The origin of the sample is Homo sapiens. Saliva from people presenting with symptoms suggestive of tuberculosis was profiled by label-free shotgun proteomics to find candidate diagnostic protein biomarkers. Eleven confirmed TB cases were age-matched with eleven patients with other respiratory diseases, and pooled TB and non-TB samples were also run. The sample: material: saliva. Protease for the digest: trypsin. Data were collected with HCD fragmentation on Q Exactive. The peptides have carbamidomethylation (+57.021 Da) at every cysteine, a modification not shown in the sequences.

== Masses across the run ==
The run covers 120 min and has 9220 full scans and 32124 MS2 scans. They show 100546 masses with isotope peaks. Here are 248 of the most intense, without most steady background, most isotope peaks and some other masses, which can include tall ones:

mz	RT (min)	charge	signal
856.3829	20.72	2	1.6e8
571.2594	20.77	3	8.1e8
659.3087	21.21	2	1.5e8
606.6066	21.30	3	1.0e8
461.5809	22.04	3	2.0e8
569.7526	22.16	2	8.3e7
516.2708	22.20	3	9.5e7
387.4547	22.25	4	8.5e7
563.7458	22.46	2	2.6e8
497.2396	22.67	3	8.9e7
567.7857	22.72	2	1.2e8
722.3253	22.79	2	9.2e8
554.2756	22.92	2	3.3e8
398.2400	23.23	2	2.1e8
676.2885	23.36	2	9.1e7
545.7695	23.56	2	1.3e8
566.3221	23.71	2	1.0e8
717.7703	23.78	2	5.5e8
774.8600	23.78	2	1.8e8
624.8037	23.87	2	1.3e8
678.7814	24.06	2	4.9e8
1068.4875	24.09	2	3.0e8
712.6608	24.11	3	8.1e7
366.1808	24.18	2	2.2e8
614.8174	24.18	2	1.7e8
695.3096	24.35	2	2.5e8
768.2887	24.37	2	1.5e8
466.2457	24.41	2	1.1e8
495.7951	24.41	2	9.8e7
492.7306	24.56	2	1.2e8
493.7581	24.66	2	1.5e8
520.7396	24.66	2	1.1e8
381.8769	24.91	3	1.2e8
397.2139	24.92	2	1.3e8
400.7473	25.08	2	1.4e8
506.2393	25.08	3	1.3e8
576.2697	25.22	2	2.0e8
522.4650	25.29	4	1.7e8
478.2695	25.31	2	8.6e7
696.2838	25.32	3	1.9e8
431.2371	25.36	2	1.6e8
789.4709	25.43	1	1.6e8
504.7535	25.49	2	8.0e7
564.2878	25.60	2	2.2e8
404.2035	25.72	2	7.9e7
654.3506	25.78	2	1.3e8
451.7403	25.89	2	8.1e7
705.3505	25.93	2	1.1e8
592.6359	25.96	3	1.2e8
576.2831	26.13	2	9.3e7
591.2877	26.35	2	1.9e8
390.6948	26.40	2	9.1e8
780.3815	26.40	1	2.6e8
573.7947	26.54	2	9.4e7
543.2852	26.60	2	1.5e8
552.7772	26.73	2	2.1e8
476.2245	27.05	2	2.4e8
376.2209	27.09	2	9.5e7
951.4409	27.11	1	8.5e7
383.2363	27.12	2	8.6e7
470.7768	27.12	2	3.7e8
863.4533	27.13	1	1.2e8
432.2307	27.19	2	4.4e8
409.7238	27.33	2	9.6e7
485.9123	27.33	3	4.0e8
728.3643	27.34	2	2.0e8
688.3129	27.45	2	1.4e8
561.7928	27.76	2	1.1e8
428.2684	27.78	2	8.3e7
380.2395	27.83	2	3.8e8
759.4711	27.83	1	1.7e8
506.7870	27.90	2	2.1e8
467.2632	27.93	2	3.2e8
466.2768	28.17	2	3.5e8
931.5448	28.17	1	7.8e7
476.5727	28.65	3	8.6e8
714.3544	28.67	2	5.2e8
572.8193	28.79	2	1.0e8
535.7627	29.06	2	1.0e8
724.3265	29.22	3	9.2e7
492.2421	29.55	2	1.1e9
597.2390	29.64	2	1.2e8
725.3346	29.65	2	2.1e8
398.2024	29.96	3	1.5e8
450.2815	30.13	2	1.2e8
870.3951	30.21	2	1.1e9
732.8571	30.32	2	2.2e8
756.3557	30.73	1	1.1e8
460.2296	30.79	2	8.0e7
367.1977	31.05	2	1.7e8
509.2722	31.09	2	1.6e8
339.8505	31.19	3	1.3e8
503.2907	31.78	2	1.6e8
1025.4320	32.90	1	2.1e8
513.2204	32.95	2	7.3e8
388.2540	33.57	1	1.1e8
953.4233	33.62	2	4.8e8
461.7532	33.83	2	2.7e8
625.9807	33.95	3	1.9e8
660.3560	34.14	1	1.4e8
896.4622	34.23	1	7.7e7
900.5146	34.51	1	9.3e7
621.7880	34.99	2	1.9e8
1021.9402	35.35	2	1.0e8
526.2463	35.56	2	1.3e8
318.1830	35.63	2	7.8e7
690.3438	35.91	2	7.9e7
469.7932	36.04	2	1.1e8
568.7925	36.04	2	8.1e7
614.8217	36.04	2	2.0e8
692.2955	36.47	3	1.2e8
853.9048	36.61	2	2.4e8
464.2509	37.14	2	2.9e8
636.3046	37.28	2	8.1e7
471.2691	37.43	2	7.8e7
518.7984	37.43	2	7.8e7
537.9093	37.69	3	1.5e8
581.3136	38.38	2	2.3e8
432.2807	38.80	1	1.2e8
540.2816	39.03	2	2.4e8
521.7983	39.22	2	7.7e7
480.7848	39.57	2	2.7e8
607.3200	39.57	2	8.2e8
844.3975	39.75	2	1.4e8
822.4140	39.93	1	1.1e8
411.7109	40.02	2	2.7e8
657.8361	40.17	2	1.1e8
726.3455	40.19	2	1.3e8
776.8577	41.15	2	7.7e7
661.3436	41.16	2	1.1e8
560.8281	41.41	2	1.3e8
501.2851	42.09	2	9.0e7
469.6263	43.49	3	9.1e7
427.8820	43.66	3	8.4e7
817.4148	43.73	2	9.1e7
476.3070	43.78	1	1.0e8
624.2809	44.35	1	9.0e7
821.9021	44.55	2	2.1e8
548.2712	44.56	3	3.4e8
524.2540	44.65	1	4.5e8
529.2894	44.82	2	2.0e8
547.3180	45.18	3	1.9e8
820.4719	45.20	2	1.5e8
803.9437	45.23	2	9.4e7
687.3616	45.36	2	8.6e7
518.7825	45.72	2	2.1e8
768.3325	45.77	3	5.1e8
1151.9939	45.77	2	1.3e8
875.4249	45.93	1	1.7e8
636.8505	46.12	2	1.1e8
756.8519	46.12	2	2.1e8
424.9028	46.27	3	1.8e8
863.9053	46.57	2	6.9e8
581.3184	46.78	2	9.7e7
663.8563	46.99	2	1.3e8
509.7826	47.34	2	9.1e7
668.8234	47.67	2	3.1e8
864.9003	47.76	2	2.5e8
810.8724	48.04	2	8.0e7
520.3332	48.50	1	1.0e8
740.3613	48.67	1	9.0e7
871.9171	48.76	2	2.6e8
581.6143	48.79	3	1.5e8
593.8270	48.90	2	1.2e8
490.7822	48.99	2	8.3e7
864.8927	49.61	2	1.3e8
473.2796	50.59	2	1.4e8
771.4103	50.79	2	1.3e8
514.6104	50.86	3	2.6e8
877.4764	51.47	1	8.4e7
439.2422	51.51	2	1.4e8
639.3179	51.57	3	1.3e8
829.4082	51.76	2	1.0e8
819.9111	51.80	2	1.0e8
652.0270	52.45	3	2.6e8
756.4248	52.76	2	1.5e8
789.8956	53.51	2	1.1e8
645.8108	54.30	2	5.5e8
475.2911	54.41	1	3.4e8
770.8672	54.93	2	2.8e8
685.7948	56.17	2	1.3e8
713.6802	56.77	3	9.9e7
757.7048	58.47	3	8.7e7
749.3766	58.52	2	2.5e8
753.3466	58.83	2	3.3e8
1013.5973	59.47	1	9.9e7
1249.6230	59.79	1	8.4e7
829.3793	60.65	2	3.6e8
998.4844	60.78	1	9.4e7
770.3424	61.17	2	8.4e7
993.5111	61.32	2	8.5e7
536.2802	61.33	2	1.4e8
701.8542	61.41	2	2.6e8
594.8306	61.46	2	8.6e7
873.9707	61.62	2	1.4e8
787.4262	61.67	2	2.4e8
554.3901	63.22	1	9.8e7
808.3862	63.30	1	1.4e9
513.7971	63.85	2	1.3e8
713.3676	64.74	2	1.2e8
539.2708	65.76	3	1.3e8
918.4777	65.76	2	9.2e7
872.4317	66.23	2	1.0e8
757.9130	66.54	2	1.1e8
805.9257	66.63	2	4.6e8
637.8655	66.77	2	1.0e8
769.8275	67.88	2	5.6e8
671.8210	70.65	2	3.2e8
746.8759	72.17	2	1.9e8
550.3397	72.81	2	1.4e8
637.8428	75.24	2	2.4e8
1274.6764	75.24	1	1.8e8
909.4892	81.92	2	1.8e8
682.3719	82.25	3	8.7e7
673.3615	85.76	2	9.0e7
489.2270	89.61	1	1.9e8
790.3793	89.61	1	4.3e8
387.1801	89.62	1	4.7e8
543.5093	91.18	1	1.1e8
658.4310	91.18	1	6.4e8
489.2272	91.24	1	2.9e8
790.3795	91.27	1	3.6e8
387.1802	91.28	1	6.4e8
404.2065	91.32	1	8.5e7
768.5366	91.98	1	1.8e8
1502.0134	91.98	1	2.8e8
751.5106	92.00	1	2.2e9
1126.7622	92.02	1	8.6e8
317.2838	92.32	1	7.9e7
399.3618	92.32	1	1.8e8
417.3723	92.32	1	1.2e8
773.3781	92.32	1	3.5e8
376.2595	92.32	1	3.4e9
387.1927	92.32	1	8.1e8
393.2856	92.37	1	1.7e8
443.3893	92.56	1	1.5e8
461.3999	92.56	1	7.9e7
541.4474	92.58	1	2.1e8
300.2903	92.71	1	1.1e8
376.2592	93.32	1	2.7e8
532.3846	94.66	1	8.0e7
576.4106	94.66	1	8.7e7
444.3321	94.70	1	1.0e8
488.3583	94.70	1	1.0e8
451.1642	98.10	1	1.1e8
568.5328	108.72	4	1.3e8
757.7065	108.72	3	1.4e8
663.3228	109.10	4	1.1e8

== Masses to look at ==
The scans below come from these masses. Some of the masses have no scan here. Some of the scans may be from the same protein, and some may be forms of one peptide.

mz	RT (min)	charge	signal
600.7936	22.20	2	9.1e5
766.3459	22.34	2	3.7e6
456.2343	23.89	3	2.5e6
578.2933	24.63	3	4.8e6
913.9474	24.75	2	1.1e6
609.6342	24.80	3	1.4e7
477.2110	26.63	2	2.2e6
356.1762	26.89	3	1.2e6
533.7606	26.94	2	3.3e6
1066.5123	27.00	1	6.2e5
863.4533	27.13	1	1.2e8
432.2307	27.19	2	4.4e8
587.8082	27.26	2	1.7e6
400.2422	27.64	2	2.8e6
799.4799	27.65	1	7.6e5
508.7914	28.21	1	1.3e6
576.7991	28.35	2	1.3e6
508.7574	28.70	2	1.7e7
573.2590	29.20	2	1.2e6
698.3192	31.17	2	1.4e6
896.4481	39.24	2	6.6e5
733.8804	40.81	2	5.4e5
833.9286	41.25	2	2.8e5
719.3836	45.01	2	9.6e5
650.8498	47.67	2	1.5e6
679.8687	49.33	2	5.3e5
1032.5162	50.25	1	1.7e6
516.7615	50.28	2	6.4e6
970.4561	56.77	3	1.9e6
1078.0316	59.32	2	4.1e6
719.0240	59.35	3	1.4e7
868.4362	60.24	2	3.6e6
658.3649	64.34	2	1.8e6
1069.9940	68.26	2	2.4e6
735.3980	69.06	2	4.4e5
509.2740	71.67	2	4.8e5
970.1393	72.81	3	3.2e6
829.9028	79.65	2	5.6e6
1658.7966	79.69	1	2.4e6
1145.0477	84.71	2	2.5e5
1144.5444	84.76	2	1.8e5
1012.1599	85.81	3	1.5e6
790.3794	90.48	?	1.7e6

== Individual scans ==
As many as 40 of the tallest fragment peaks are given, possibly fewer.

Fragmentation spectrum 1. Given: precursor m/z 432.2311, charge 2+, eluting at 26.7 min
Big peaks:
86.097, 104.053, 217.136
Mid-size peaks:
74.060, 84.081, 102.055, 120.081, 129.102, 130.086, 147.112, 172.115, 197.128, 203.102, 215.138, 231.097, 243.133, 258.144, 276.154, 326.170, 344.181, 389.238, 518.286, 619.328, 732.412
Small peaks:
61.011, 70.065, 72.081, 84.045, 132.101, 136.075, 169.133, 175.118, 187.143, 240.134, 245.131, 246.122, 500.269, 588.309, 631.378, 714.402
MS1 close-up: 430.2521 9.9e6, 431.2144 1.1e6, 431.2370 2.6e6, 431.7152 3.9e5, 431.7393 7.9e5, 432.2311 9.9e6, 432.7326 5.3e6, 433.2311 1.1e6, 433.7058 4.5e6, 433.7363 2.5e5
Peak assignments: 147.11 [y1+], 276.15 [y2+], 389.24 [y3+], 518.29 [y4+], 619.33 [y5+], 732.41 [y6+], 245.13 [b2+], 588.31 [b5+], 129.10 [y1-H2O+], 130.09 [y1-NH3+], 258.14 [y2-H2O+], 500.27 [y4-H2O+], 714.40 [y6-H2O+], 217.14 [a2+], 187.14 [int. LT-CO], 197.13 [int. LT-H2O], 203.10 [int. TE-CO], 215.14 [int. LT], 231.10 [int. TE], 243.13 [int. EL], 326.17 [int. LTE-H2O], 344.18 [int. LTE], 74.06 [imm. T], 84.05 [imm. E-H2O], 84.08 [imm. K-NH3], 86.10 [imm. L/I], 102.06 [imm. E], 104.05 [imm. M]
Proposed peptide: MLTELEK - high, 99%

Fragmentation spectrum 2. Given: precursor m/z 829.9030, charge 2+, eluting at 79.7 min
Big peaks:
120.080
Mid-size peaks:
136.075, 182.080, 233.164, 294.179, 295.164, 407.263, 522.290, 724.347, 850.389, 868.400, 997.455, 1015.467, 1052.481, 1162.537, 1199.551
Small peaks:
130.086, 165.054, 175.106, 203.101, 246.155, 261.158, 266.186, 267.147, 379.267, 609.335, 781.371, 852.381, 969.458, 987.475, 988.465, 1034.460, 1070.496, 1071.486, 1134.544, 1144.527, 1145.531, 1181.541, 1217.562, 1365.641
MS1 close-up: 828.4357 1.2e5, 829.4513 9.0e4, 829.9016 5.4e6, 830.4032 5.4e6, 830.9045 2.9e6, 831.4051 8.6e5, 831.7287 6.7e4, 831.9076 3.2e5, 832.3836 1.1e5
Peak assignments: 182.08 [y1+], 295.16 [y2+], 203.10 [b2+], 1070.50 [b11+], 1217.56 [b12+], 1052.48 [b11-H2O+], 1199.55 [b12-H2O+], 175.11 [a2+], 294.18 [int. PPV], 407.26 [int. PPVL], 522.29 [int. PPVLD], 120.08 [imm. F], 136.08 [imm. Y]
Proposed peptide: TTPPVLDSDGSFFLY - fairly high, 90%

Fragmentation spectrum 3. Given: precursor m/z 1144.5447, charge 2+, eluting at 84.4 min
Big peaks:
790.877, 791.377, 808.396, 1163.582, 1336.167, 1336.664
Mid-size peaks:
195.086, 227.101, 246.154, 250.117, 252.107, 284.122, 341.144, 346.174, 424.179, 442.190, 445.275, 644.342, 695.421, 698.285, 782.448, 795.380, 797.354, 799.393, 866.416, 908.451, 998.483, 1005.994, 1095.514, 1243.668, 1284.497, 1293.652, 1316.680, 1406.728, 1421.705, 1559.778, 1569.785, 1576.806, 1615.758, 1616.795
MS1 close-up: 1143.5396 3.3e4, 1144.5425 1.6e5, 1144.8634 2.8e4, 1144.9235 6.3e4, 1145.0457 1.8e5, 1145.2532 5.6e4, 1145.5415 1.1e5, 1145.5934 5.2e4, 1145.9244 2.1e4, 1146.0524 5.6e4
Peak assignments: 445.28 [y4+], 695.42 [y6+], 782.45 [y7+], 1243.67 [y11+], 1406.73 [y12+], 1569.79 [y13+], 1005.99 [y17++], 250.12 [a2+]
Proposed peptide: NYPENTYYSNFISHLANIK - fairly high, 90%

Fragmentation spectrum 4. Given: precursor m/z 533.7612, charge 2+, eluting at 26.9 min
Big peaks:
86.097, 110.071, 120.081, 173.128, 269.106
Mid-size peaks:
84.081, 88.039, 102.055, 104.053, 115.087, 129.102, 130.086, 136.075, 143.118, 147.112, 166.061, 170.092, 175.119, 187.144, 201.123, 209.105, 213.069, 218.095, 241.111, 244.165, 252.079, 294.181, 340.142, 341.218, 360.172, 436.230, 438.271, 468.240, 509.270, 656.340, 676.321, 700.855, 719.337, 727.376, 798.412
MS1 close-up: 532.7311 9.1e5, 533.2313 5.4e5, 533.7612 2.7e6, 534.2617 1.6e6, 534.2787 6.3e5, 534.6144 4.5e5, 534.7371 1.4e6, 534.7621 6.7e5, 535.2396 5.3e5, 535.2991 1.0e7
Peak assignments: 147.11 [y1+], 294.18 [y2+], 509.27 [y5+], 656.34 [y6+], 727.38 [y7+], 798.41 [y8+], 468.24 [y9++], 269.11 [b2+], 340.14 [b3+], 129.10 [y1-H2O+], 130.09 [y1-NH3+], 241.11 [a2+], 209.11 [int. HA], 84.08 [imm. K-NH3], 104.05 [imm. M], 110.07 [imm. H], 120.08 [imm. F]
Proposed peptide: MHAAFGGTFK - high, 99%

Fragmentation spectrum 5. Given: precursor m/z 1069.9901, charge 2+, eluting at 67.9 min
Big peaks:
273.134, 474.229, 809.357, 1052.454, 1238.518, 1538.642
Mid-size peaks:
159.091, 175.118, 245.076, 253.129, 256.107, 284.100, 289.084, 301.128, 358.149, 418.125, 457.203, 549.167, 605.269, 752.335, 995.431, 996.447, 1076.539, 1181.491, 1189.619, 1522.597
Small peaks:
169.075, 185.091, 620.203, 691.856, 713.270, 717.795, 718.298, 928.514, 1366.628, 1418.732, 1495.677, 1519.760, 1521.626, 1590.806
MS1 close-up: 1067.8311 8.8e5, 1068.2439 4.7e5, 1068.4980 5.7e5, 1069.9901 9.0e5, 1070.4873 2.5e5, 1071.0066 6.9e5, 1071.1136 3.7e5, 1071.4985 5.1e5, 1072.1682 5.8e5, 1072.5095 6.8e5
Peak assignments: 1076.54 [y9+], 1189.62 [y10+], 1418.73 [y12+], 1519.76 [y13+], 1590.81 [y14+], 289.08 [b2+], 418.13 [b3+], 549.17 [b4+], 620.20 [b5+], 809.36 [b14-H2O++]
Proposed peptide: (ac)-MDEMATTQISKDELDELK - fairly high, 90%

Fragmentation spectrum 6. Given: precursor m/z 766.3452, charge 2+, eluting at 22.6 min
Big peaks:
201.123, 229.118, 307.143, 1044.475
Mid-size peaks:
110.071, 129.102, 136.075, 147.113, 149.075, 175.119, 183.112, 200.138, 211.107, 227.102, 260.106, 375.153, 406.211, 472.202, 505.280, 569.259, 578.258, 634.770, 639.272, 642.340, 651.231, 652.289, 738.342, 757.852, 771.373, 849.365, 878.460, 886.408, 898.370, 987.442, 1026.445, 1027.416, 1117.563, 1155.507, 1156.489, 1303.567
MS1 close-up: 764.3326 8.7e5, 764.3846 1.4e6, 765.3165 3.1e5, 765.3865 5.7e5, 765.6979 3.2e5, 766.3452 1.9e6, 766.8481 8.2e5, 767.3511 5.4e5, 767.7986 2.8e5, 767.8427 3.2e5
Peak assignments: no ion series assigned
Proposed peptide: no confident match

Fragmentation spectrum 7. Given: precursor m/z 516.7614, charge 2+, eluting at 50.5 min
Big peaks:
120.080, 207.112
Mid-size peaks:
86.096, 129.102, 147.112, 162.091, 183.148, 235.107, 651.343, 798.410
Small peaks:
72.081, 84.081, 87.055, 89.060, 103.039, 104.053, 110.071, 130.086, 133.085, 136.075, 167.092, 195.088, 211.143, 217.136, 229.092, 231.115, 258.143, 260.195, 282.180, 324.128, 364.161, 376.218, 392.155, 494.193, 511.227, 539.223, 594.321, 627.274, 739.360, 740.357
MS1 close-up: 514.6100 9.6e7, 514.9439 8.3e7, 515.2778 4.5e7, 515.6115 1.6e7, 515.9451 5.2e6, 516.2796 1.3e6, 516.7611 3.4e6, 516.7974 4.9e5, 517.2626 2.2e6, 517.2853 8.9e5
Peak assignments: 147.11 [y1+], 260.20 [y2+], 594.32 [y5+], 651.34 [y6+], 798.41 [y7+], 235.11 [b2+], 129.10 [y1-H2O+], 130.09 [y1-NH3+], 364.16 [b3-H2O+], 207.11 [a2+], 229.09 [int. GGN], 392.16 [int. GGNY], 84.08 [imm. K-NH3], 86.10 [imm. L/I], 87.06 [imm. N], 120.08 [imm. F], 136.08 [imm. Y]
Proposed peptide: SFFGGNYIK - high, 99%

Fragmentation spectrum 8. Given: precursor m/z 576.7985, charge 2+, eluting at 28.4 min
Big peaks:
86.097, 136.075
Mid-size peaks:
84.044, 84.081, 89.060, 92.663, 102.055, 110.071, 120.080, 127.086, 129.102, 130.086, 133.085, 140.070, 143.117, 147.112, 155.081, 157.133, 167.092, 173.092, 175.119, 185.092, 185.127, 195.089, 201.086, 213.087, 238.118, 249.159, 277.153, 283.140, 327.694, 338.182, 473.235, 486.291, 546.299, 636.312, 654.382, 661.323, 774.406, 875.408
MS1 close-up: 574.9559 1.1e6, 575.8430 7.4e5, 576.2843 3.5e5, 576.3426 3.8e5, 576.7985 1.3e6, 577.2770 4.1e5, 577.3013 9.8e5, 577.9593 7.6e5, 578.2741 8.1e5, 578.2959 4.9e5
Peak assignments: no ion series assigned
Proposed peptide: not identified

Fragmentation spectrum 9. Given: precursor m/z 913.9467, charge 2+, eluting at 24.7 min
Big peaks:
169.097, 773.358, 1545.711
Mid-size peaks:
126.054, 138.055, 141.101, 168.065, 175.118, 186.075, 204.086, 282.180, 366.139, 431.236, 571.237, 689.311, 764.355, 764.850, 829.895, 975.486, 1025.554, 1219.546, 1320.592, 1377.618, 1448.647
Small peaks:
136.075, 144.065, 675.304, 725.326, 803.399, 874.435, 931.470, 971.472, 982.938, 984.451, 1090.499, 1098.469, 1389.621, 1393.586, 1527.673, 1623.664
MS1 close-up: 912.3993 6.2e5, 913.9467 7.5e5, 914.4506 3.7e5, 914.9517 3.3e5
Peak assignments: 175.12 [y1+], 431.24 [y4+], 675.30 [y6+], 803.40 [y7+], 874.44 [y8+], 975.49 [y9+], 1090.50 [y10+], 1219.55 [y11+], 1320.59 [y12+], 1377.62 [y13+], 689.31 [y13++], 1448.65 [y14+], 1545.71 [y15+], 773.36 [y15++], 829.90 [y16++], 169.10 [b2+], 282.18 [b3+], 764.36 [y15-H2O++], 764.85 [y15-NH3++], 141.10 [a2+], 571.24 [int. PAGTED]
Proposed peptide: PALPAGTEDTAKEDAANR - high, 99%

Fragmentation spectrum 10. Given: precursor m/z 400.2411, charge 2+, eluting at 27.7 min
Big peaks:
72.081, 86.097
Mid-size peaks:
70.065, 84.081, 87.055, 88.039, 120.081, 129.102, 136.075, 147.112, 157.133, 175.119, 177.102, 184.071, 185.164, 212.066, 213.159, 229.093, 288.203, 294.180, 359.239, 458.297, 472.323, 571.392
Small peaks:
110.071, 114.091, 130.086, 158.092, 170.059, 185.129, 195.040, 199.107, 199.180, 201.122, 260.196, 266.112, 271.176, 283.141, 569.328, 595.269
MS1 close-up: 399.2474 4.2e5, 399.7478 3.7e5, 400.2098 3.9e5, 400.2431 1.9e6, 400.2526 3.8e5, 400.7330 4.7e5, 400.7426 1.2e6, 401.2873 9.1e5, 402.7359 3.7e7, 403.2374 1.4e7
Peak assignments: 175.12 [y1+], 288.20 [y2+], 359.24 [y3+], 472.32 [y4+], 571.39 [y5+], 229.09 [b2+], 158.09 [y1-NH3+], 271.18 [y2-NH3+], 212.07 [b2-NH3+], 87.06 [a1+], 157.13 [int. LA-CO], 185.13 [int. LA], 185.16 [int. VL-CO], 213.16 [int. VL], 72.08 [imm. V], 86.10 [imm. L/I]
Proposed peptide: NNVLAIR - high, 99%

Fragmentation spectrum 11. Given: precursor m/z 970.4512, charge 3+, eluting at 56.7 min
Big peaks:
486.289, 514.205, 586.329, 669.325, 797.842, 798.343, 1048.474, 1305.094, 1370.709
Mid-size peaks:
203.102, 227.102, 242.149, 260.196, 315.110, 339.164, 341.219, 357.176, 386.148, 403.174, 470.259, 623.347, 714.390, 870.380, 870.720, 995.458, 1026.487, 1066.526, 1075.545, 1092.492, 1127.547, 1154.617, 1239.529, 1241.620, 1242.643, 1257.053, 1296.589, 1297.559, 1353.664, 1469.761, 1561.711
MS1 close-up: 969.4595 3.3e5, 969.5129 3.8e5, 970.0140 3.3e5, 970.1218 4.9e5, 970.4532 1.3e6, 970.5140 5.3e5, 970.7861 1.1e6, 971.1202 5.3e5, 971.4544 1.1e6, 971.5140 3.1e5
Peak assignments: no ion series assigned
Proposed peptide: no reliable match

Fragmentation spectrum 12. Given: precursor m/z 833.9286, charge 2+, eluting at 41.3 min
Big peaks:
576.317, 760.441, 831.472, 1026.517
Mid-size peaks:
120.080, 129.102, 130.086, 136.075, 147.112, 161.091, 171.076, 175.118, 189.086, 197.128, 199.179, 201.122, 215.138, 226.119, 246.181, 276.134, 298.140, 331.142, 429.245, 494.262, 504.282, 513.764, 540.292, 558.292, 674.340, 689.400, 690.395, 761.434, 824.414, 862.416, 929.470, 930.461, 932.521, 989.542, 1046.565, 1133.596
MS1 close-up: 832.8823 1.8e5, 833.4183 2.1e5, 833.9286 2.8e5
Peak assignments: 147.11 [y1+], 246.18 [y2+], 576.32 [y5+], 689.40 [y6+], 760.44 [y7+], 831.47 [y8+], 932.52 [y9+], 129.10 [y1-H2O+], 130.09 [y1-NH3+], 331.14 [int. LGC]
Proposed peptide: SRSTSESTAALGCLVK - fairly high, 90%

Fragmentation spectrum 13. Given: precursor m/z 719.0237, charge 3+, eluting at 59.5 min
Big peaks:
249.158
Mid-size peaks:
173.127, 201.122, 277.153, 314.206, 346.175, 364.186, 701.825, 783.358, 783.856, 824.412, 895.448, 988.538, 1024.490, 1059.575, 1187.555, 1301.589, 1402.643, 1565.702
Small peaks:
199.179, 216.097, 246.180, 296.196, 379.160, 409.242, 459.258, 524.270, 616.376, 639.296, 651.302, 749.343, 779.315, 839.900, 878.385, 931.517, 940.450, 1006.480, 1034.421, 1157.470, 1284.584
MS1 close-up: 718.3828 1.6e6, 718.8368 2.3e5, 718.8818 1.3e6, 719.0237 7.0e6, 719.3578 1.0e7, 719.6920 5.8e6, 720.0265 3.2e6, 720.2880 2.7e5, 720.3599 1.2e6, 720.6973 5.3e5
Peak assignments: 246.18 [y2+], 409.24 [y3+], 524.27 [y4+], 639.30 [y5+], 824.41 [y7+], 895.45 [y8+], 1024.49 [y9+], 1187.56 [y10+], 1301.59 [y11+], 651.30 [y11++], 1402.64 [y12+], 701.83 [y12++], 1565.70 [y13+], 783.36 [y13++], 839.90 [y14++], 277.15 [b2+], 364.19 [b3+], 1006.48 [y9-H2O+], 346.18 [b3-H2O+], 459.26 [b4-H2O+], 249.16 [a2+], 173.13 [int. IS-CO], 201.12 [int. IS], 216.10 [int. TN], 296.20 [int. ISL-H2O], 314.21 [int. ISL], 379.16 [int. YTN], 783.86 [y13++ 13C]
Proposed peptide: YISLIYTNYEAGKDDYVK - high, 99%

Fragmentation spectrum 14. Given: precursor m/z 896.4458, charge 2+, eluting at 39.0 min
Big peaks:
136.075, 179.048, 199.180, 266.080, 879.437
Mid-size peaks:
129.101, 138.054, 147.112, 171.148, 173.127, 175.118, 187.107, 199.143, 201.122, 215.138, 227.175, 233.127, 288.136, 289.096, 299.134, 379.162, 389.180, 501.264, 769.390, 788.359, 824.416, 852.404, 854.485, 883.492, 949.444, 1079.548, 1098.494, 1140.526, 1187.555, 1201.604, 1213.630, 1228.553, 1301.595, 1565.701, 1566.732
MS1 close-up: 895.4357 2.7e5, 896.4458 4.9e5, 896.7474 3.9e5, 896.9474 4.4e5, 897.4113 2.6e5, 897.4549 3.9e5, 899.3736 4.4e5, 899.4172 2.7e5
Compared with scan 13, the neutral mass is about 363.17 Da lighter. Shared peaks include scan 13's y7+, y10+, y11+ and y13+.
Peak assignments: 147.11 [y1+], 824.42 [y7+], 1187.56 [y10+], 1301.60 [y11+], 1565.70 [y13+], 227.18 [b2+], 129.10 [y1-H2O+], 199.18 [a2+], 379.16 [int. YTN], 136.08 [imm. Y]
Proposed peptide: LIYTNYEAGKDDYVK - medium, 80%; alternatively another sequence or form - very low, 20%

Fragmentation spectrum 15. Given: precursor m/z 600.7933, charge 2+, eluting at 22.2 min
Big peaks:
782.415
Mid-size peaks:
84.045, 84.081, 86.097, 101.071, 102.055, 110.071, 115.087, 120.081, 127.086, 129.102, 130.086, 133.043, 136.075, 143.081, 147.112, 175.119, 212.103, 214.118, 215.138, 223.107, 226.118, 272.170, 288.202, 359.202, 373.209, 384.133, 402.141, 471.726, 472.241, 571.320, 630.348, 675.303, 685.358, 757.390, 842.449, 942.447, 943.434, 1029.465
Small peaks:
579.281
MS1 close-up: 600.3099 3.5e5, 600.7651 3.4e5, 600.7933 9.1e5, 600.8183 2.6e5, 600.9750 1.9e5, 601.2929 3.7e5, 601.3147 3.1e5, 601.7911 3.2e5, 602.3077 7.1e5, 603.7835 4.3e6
Peak assignments: 175.12 [y1+], 288.20 [y2+], 571.32 [y5+], 685.36 [y6+], 782.42 [y7+], 942.45 [y8+], 471.73 [y8++], 1029.47 [y9+], 402.14 [b3-NH3+], 84.05 [imm. E-H2O], 86.10 [imm. L/I], 102.06 [imm. E], 133.04 [imm. C(cam)]
Proposed peptide: K(carb)SCPNPGEIR - medium, 65%; alternatively (carb)-KSCPNPGEIR - very low, 20%; alternatively another sequence or form - very low, 15%

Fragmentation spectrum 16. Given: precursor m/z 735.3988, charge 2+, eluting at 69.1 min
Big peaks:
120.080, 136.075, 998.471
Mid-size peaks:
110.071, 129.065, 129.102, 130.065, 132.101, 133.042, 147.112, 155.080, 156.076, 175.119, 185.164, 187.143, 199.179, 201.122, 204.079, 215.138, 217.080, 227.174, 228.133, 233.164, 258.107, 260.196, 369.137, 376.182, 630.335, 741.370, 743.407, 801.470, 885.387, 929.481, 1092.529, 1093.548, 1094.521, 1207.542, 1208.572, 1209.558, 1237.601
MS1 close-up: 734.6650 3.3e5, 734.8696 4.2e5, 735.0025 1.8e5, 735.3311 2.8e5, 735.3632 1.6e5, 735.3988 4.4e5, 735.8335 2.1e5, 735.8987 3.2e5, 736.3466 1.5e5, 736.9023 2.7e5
Peak assignments: 132.10 [y1+], 227.17 [b2+], 741.37 [b6+], 998.47 [b8+], 1093.55 [b9-H2O+], 1094.52 [b9-NH3+], 199.18 [a2+]
Proposed peptide: LIQEQEQELVGAL - low, 55%; alternatively another sequence or form - low, 45%

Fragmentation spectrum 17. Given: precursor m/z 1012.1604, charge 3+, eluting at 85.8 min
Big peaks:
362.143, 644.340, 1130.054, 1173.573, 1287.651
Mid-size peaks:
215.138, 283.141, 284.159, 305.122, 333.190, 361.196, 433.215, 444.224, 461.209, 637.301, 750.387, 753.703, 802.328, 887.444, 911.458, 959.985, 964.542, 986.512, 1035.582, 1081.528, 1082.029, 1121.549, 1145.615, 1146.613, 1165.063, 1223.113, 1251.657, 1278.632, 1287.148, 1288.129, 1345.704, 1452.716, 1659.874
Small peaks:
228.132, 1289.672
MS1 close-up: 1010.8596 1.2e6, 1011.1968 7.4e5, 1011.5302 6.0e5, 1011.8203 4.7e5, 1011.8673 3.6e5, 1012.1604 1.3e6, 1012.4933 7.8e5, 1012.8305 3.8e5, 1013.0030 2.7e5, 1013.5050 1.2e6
Peak assignments: no ion series assigned
Proposed peptide: not identified

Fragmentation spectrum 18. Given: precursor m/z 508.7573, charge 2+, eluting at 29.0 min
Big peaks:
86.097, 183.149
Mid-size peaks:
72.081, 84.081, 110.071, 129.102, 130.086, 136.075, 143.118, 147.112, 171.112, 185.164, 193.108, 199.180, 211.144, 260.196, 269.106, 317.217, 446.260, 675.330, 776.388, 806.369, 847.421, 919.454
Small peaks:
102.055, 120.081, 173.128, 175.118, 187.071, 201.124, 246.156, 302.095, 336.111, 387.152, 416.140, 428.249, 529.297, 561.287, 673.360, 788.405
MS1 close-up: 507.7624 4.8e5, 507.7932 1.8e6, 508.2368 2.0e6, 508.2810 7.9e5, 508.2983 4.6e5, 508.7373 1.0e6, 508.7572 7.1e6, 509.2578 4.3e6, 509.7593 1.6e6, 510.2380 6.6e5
Peak assignments: 147.11 [y1+], 260.20 [y2+], 317.22 [y3+], 446.26 [y4+], 561.29 [y5+], 675.33 [y6+], 806.37 [y7+], 919.45 [y8+], 211.14 [b2+], 129.10 [y1-H2O+], 130.09 [y1-NH3+], 428.25 [y4-H2O+], 183.15 [a2+], 143.12 [int. GL-CO], 171.11 [int. GL], 187.07 [int. EG], 302.10 [int. DEG], 416.14 [int. NDEG], 84.08 [imm. K-NH3], 86.10 [imm. L/I], 102.06 [imm. E]
Proposed peptide: PLMNDEGLK - high, 99%

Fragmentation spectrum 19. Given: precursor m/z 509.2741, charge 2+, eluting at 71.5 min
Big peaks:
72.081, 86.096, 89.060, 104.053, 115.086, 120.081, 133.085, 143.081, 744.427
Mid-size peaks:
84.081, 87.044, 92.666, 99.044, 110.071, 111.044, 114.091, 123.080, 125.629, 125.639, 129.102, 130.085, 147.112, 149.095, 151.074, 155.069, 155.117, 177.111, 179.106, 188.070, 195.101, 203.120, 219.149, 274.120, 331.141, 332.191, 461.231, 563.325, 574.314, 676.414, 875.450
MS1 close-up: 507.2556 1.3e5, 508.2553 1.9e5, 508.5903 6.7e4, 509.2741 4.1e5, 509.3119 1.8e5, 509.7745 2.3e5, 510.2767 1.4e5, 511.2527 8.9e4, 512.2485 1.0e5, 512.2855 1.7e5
Peak assignments: 147.11 [y1+], 332.19 [y3+], 461.23 [y4+], 574.31 [y5+], 744.43 [y7+], 875.45 [y8+], 143.08 [b1+], 274.12 [b2+], 331.14 [b3+], 129.10 [y1-H2O+], 130.09 [y1-NH3+], 115.09 [a1+], 72.08 [imm. V], 84.08 [imm. K-NH3], 86.10 [imm. L/I], 104.05 [imm. M]
Proposed peptide: (carb)-VMGLIEGQK - fairly high, 85%; alternatively another sequence or form - very low, 15%

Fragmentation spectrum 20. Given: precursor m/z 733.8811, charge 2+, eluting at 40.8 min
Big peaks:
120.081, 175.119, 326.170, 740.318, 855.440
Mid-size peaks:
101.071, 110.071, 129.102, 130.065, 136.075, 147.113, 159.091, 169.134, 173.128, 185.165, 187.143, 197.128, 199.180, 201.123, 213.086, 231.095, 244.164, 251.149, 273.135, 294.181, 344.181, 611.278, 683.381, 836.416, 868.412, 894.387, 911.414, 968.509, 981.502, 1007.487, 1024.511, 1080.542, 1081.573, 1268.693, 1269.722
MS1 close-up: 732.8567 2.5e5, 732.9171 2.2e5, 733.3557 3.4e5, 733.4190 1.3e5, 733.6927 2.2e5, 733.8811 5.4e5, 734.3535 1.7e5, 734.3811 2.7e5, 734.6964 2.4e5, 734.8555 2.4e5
Peak assignments: 175.12 [y1+], 611.28 [y5+], 740.32 [y6+], 911.41 [y7+], 1024.51 [y8+], 231.10 [b2+], 344.18 [b3+], 894.39 [y7-NH3+], 1007.49 [y8-NH3+], 213.09 [b2-H2O+], 326.17 [b3-H2O+], 136.08 [imm. Y]
Proposed peptide: ETIVLK(carb)EGSEYR - fairly high, 85%; alternatively another sequence or form - very low, 15%

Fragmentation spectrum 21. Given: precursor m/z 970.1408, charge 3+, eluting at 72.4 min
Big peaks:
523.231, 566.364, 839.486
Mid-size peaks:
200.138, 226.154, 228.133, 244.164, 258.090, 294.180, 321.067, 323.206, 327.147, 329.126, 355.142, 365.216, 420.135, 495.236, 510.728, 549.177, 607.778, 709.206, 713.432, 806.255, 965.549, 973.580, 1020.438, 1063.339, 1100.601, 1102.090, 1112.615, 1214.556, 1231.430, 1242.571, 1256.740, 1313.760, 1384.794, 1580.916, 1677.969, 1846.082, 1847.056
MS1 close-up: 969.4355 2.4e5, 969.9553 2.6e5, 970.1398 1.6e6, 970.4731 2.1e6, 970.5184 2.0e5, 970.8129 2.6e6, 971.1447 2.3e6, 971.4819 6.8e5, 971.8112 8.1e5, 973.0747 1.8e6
Peak assignments: 244.16 [y2+], 566.36 [y5+], 713.43 [y6+], 973.58 [y8+], 1256.74 [y11+], 1313.76 [y12+], 1384.79 [y13+], 1580.92 [y15+], 1677.97 [y16+], 839.49 [y16++], 1100.60 [y21++], 321.07 [b2+], 420.14 [b3+], 549.18 [b4+], 709.21 [b5+], 806.26 [b6+], 1063.34 [b8+], 1231.43 [b10+], 226.15 [y2-H2O+], 228.13 [int. VAG], 258.09 [int. CP], 294.18 [int. PPV], 323.21 [int. PPK], 329.13 [int. CPA], 355.14 [int. CPP], 365.22 [int. APPV], 523.23 [int. PPCPA]
Proposed peptide: CCVECPPCPAPPVAGPSVFLFPPKPK - high, 99%

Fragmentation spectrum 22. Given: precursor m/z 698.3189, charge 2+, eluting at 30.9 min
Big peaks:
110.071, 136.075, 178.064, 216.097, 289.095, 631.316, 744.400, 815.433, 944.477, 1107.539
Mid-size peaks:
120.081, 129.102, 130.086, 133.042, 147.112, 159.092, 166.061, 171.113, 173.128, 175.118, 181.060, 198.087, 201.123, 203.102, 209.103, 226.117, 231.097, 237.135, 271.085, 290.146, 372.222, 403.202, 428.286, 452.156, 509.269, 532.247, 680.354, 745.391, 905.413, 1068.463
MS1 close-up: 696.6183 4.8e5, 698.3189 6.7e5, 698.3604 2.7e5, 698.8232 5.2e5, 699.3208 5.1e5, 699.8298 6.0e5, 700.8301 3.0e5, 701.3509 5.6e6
Peak assignments: 175.12 [y1+], 403.20 [y3+], 532.25 [y4+], 631.32 [y5+], 744.40 [y6+], 815.43 [y7+], 944.48 [y8+], 1107.54 [y9+], 289.10 [b2+], 452.16 [b3+], 271.09 [b2-H2O+], 133.04 [a1+], 136.08 [imm. Y]
Proposed peptide: CQYEALVENNR - high, 99%

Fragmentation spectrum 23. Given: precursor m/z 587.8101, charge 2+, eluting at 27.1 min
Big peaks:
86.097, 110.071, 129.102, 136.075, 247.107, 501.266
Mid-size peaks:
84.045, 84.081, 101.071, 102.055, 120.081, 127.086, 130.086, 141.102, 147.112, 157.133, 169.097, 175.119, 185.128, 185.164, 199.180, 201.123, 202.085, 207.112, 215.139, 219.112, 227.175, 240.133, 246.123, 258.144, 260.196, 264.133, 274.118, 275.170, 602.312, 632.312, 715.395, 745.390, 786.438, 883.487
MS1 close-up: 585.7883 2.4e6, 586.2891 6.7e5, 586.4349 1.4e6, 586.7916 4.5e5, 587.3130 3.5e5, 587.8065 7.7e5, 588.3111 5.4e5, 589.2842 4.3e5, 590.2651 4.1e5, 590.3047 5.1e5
Peak assignments: 147.11 [y1+], 275.17 [y2+], 501.27 [y4+], 602.31 [y5+], 715.40 [y6+], 786.44 [y7+], 883.49 [y8+], 129.10 [y1-H2O+], 130.09 [y1-NH3+], 258.14 [y2-NH3+], 274.12 [b2-H2O+], 101.07 [a1+], 264.13 [a2+], 141.10 [int. PA-CO], 157.13 [int. AL-CO], 169.10 [int. PA], 185.13 [int. AL], 215.14 [int. LT], 84.05 [imm. E-H2O], 84.08 [imm. K-NH3], 86.10 [imm. L/I], 102.06 [imm. E], 136.08 [imm. Y]
Proposed peptide: QYPALTPEQK - high, 99%

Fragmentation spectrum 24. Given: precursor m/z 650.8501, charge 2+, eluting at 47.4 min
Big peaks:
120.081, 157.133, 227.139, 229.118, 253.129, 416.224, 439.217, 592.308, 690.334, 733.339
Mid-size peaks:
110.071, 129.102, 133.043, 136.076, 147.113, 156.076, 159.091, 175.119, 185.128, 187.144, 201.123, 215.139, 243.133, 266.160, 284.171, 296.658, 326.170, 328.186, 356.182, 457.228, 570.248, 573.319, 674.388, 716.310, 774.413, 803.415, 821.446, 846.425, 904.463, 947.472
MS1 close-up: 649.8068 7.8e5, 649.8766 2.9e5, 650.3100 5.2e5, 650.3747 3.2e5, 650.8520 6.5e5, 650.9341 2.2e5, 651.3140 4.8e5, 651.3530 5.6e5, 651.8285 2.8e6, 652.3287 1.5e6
Peak assignments: 147.11 [y1+], 284.17 [y2+], 774.41 [y6+], 185.13 [b2+], 129.10 [y1-H2O+], 266.16 [y2-H2O+], 157.13 [a2+], 110.07 [imm. H], 136.08 [imm. Y]
Proposed peptide: ALNS(fo)IIDVYHK - very low, 35%; alternatively another sequence or form - medium, 65%

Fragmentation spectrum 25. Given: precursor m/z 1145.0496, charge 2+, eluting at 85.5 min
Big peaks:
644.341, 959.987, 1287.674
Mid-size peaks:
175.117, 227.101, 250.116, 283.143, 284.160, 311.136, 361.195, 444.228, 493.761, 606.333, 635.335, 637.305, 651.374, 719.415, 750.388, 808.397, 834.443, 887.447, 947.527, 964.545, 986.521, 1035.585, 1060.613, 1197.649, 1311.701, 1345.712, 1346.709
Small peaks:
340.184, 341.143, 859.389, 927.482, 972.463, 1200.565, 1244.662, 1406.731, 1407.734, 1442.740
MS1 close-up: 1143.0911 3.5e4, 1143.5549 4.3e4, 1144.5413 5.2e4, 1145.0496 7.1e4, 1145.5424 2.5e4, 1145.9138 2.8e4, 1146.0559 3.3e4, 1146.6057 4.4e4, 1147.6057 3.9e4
Peak assignments: no ion series assigned
Proposed peptide: no reliable match

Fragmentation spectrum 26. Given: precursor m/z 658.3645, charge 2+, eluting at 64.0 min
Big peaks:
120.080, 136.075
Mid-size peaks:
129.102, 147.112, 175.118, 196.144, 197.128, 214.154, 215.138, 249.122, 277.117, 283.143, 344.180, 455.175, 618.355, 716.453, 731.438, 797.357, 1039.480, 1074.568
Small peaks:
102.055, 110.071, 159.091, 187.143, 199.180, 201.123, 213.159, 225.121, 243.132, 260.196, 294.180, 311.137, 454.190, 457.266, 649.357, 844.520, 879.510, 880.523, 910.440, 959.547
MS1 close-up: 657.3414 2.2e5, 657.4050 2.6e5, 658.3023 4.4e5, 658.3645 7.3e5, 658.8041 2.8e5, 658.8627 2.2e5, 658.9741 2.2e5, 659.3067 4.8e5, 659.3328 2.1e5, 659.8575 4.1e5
Peak assignments: 175.12 [y1+], 618.36 [y6+], 731.44 [y7+], 844.52 [y8+], 959.55 [y9+], 1074.57 [y10+], 225.12 [b2-NH3+], 454.19 [b4-H2O+], 455.18 [b4-NH3+], 214.15 [a2+], 649.36 [p-H2O++]
Proposed peptide: QIDDILSVASVR - high, 99%

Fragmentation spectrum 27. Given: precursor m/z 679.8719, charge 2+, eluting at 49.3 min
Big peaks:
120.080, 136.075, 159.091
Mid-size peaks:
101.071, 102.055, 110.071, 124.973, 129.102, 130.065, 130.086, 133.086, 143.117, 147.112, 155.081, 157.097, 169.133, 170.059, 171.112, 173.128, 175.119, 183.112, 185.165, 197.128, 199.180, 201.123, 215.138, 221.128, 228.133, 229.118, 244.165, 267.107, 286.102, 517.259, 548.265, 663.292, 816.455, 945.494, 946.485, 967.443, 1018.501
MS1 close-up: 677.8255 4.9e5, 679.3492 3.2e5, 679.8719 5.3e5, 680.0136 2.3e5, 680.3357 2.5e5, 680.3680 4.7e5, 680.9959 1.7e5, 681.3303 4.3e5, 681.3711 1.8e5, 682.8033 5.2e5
Peak assignments: 175.12 [y1+], 816.46 [y7+], 945.49 [y8+], 201.12 [b2+], 183.11 [b2-H2O+], 173.13 [a2+], 101.07 [imm. Q], 102.06 [imm. E]
Proposed peptide: ISNVEAQLSEIR - low, 50%; alternatively another sequence or form - low, 50%

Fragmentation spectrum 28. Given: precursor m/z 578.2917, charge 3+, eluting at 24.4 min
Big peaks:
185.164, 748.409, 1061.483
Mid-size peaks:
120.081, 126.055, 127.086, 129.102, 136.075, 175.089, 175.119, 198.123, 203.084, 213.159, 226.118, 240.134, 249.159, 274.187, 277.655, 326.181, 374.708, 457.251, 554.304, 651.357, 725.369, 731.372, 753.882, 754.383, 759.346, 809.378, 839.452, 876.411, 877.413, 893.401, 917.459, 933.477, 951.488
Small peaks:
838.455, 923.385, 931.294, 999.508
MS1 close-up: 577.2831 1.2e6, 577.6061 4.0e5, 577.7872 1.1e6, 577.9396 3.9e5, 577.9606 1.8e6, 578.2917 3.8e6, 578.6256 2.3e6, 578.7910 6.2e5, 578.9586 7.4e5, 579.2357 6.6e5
Peak assignments: 175.12 [y1+], 457.25 [y4+], 554.30 [y5+], 277.66 [y5++], 651.36 [y6+], 326.18 [y6++], 748.41 [y7+], 374.71 [y7++], 999.51 [y10+], 725.37 [y14++], 753.88 [y15++], 226.12 [b2+], 198.12 [a2+], 754.38 [y15++ 13C]
Proposed peptide: PQGPPQQGGHPPPPQGR with an M+1 precursor - fairly high, 90%

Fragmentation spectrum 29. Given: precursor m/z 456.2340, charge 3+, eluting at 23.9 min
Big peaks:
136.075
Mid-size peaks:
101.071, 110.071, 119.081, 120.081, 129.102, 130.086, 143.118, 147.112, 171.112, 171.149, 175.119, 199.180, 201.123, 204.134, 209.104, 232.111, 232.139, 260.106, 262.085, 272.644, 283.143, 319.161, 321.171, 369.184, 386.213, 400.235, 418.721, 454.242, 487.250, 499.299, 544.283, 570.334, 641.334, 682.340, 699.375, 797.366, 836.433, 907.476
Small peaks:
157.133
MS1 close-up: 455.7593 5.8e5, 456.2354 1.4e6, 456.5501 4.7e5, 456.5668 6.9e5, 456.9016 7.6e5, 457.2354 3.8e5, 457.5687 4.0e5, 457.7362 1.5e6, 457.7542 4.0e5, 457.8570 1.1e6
Peak assignments: 175.12 [y1+], 386.21 [y3+], 499.30 [y4+], 570.33 [y5+], 699.38 [y6+], 836.43 [y7+], 418.72 [y7++], 907.48 [y8+], 454.24 [y8++], 262.09 [b2+], 797.37 [b7+], 369.18 [y3-NH3+], 682.34 [y6-NH3+], 110.07 [imm. H]
Proposed peptide: TCVVAHEALPNR - high, 99%

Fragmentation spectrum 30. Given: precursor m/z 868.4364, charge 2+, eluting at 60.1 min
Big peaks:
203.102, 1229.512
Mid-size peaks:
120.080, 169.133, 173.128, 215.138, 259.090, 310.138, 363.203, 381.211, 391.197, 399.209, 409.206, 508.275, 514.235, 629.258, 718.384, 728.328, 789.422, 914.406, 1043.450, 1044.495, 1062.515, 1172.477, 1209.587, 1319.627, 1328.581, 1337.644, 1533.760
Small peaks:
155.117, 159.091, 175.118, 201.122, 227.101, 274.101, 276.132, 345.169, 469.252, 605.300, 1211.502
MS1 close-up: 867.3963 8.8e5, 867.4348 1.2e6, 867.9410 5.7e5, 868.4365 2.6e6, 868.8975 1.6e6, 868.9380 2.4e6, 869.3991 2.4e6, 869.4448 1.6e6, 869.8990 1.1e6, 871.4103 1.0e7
Peak assignments: 203.10 [y2+], 605.30 [b5+], 718.38 [b6+], 789.42 [b7+], 1062.52 [b10+], 1209.59 [b11+], 1337.64 [b12+], 1533.76 [b14+], 381.21 [y4-H2O+], 345.17 [b3-H2O+], 1319.63 [b12-H2O+], 274.10 [int. SAD], 276.13 [int. FQ], 120.08 [imm. F]
Proposed peptide: HPQELLASADFQPVPS - fairly high, 90%

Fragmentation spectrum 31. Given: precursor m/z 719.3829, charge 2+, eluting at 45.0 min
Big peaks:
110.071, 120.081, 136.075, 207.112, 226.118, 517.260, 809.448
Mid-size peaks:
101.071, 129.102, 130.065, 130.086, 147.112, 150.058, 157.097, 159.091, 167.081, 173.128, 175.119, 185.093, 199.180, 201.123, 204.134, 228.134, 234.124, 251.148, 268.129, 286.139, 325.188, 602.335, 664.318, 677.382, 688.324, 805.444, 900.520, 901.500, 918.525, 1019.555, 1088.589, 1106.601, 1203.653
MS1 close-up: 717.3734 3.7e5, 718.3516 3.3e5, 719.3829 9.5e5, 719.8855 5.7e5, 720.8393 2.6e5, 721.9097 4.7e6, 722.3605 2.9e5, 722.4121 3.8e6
Peak assignments: 147.11 [y1+], 677.38 [y7+], 805.44 [y8+], 918.53 [y9+], 1106.60 [y11+], 1203.65 [y12+], 602.34 [y12++], 129.10 [y1-H2O+], 130.09 [y1-NH3+], 900.52 [y9-H2O+], 901.50 [y9-NH3+], 1088.59 [y11-H2O+], 207.11 [a2+], 268.13 [int. PST-H2O], 286.14 [int. PST], 101.07 [imm. Q], 120.08 [imm. F]
Proposed peptide: SFPSTLQTGTGTLK - high, 99%

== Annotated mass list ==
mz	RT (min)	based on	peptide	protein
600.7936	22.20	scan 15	K(carb)SCPNPGEIR (site uncertain)	CD55
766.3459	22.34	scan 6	unknown	-
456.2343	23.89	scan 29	TCVVAHEALPNR	IGHM (or a close relative)
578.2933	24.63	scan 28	PQGPPQQGGHPPPPQGR with an M+1 precursor	-
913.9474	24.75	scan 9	PALPAGTEDTAKEDAANR	GSN
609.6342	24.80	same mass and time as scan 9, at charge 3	PALPAGTEDTAKEDAANR	GSN
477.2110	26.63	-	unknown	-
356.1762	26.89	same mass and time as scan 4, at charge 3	MHAAFGGTFK	PLTP
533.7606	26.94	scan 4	MHAAFGGTFK	PLTP
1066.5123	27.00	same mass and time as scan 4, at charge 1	MHAAFGGTFK	PLTP
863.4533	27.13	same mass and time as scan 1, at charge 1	MLTELEK	S100A8
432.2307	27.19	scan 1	MLTELEK	S100A8
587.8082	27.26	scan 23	QYPALTPEQK	ALDOA
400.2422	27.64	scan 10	NNVLAIR	OLFM4
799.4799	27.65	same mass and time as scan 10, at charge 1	NNVLAIR	OLFM4
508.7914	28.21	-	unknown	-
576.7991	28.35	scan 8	unknown	-
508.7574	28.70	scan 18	PLMNDEGLK	ALDH3A1
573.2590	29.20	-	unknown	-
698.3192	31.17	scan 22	CQYEALVENNR	KRT36 (or a close relative), a contaminant
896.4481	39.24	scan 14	LIYTNYEAGKDDYVK (uncertain)	GSTP1, if the peptide is right
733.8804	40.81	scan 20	ETIVLK(carb)EGSEYR	ARHGDIB
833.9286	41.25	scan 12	SRSTSESTAALGCLVK	IGHG2 (or a close relative)
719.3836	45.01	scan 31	SFPSTLQTGTGTLK	NPEPPS (or a close relative)
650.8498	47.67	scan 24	ALNS(fo)IIDVYHK (only a guess)	S100A8, if the peptide is right
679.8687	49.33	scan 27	ISNVEAQLSEIR (only a guess)	KRT36 (or a close relative), a contaminant, if the peptide is right
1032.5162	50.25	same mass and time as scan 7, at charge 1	SFFGGNYIK	CES2
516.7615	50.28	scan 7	SFFGGNYIK	CES2
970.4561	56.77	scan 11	unknown	-
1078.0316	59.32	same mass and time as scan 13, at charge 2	YISLIYTNYEAGKDDYVK	GSTP1
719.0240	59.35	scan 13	YISLIYTNYEAGKDDYVK	GSTP1
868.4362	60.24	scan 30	HPQELLASADFQPVPS	CES2
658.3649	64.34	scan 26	QIDDILSVASVR	AKR1A1
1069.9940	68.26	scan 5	(ac)-MDEMATTQISKDELDELK	PLS3
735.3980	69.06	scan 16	LIQEQEQELVGAL (uncertain)	ALDH3A1, if the peptide is right
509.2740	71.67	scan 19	(carb)-VMGLIEGQK	ALDH3A1
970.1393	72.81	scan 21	CCVECPPCPAPPVAGPSVFLFPPKPK	IGHG2
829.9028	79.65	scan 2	TTPPVLDSDGSFFLY	Immunoglobulin gamma-1 heavy chain (P0DOX5) (or a close relative)
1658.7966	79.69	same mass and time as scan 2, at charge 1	TTPPVLDSDGSFFLY	Immunoglobulin gamma-1 heavy chain (P0DOX5) (or a close relative)
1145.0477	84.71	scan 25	unknown	-
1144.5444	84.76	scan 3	NYPENTYYSNFISHLANIK	CA6
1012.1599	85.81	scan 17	unknown	-
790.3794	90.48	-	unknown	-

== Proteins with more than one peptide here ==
- Scans 7 and 30: 2 peptides of Cocaine esterase (CES2, O00748). These scans cover residues 322-337 and 467-475 of its 559 residues.
- Scans 12 and 21: 2 peptides of Immunoglobulin heavy constant gamma 2 (IGHG2, P01859). These scans cover residues 15-30 and 102-127 of its 395 residues. 1 of the peptides could also come from a close relative.
- Scans 18 and 19: 2 peptides of Aldehyde dehydrogenase, dimeric NADP-preferring (ALDH3A1, P30838). These scans cover residues 294-302 and 432-440 of its 453 residues. Scan 16 may belong here too.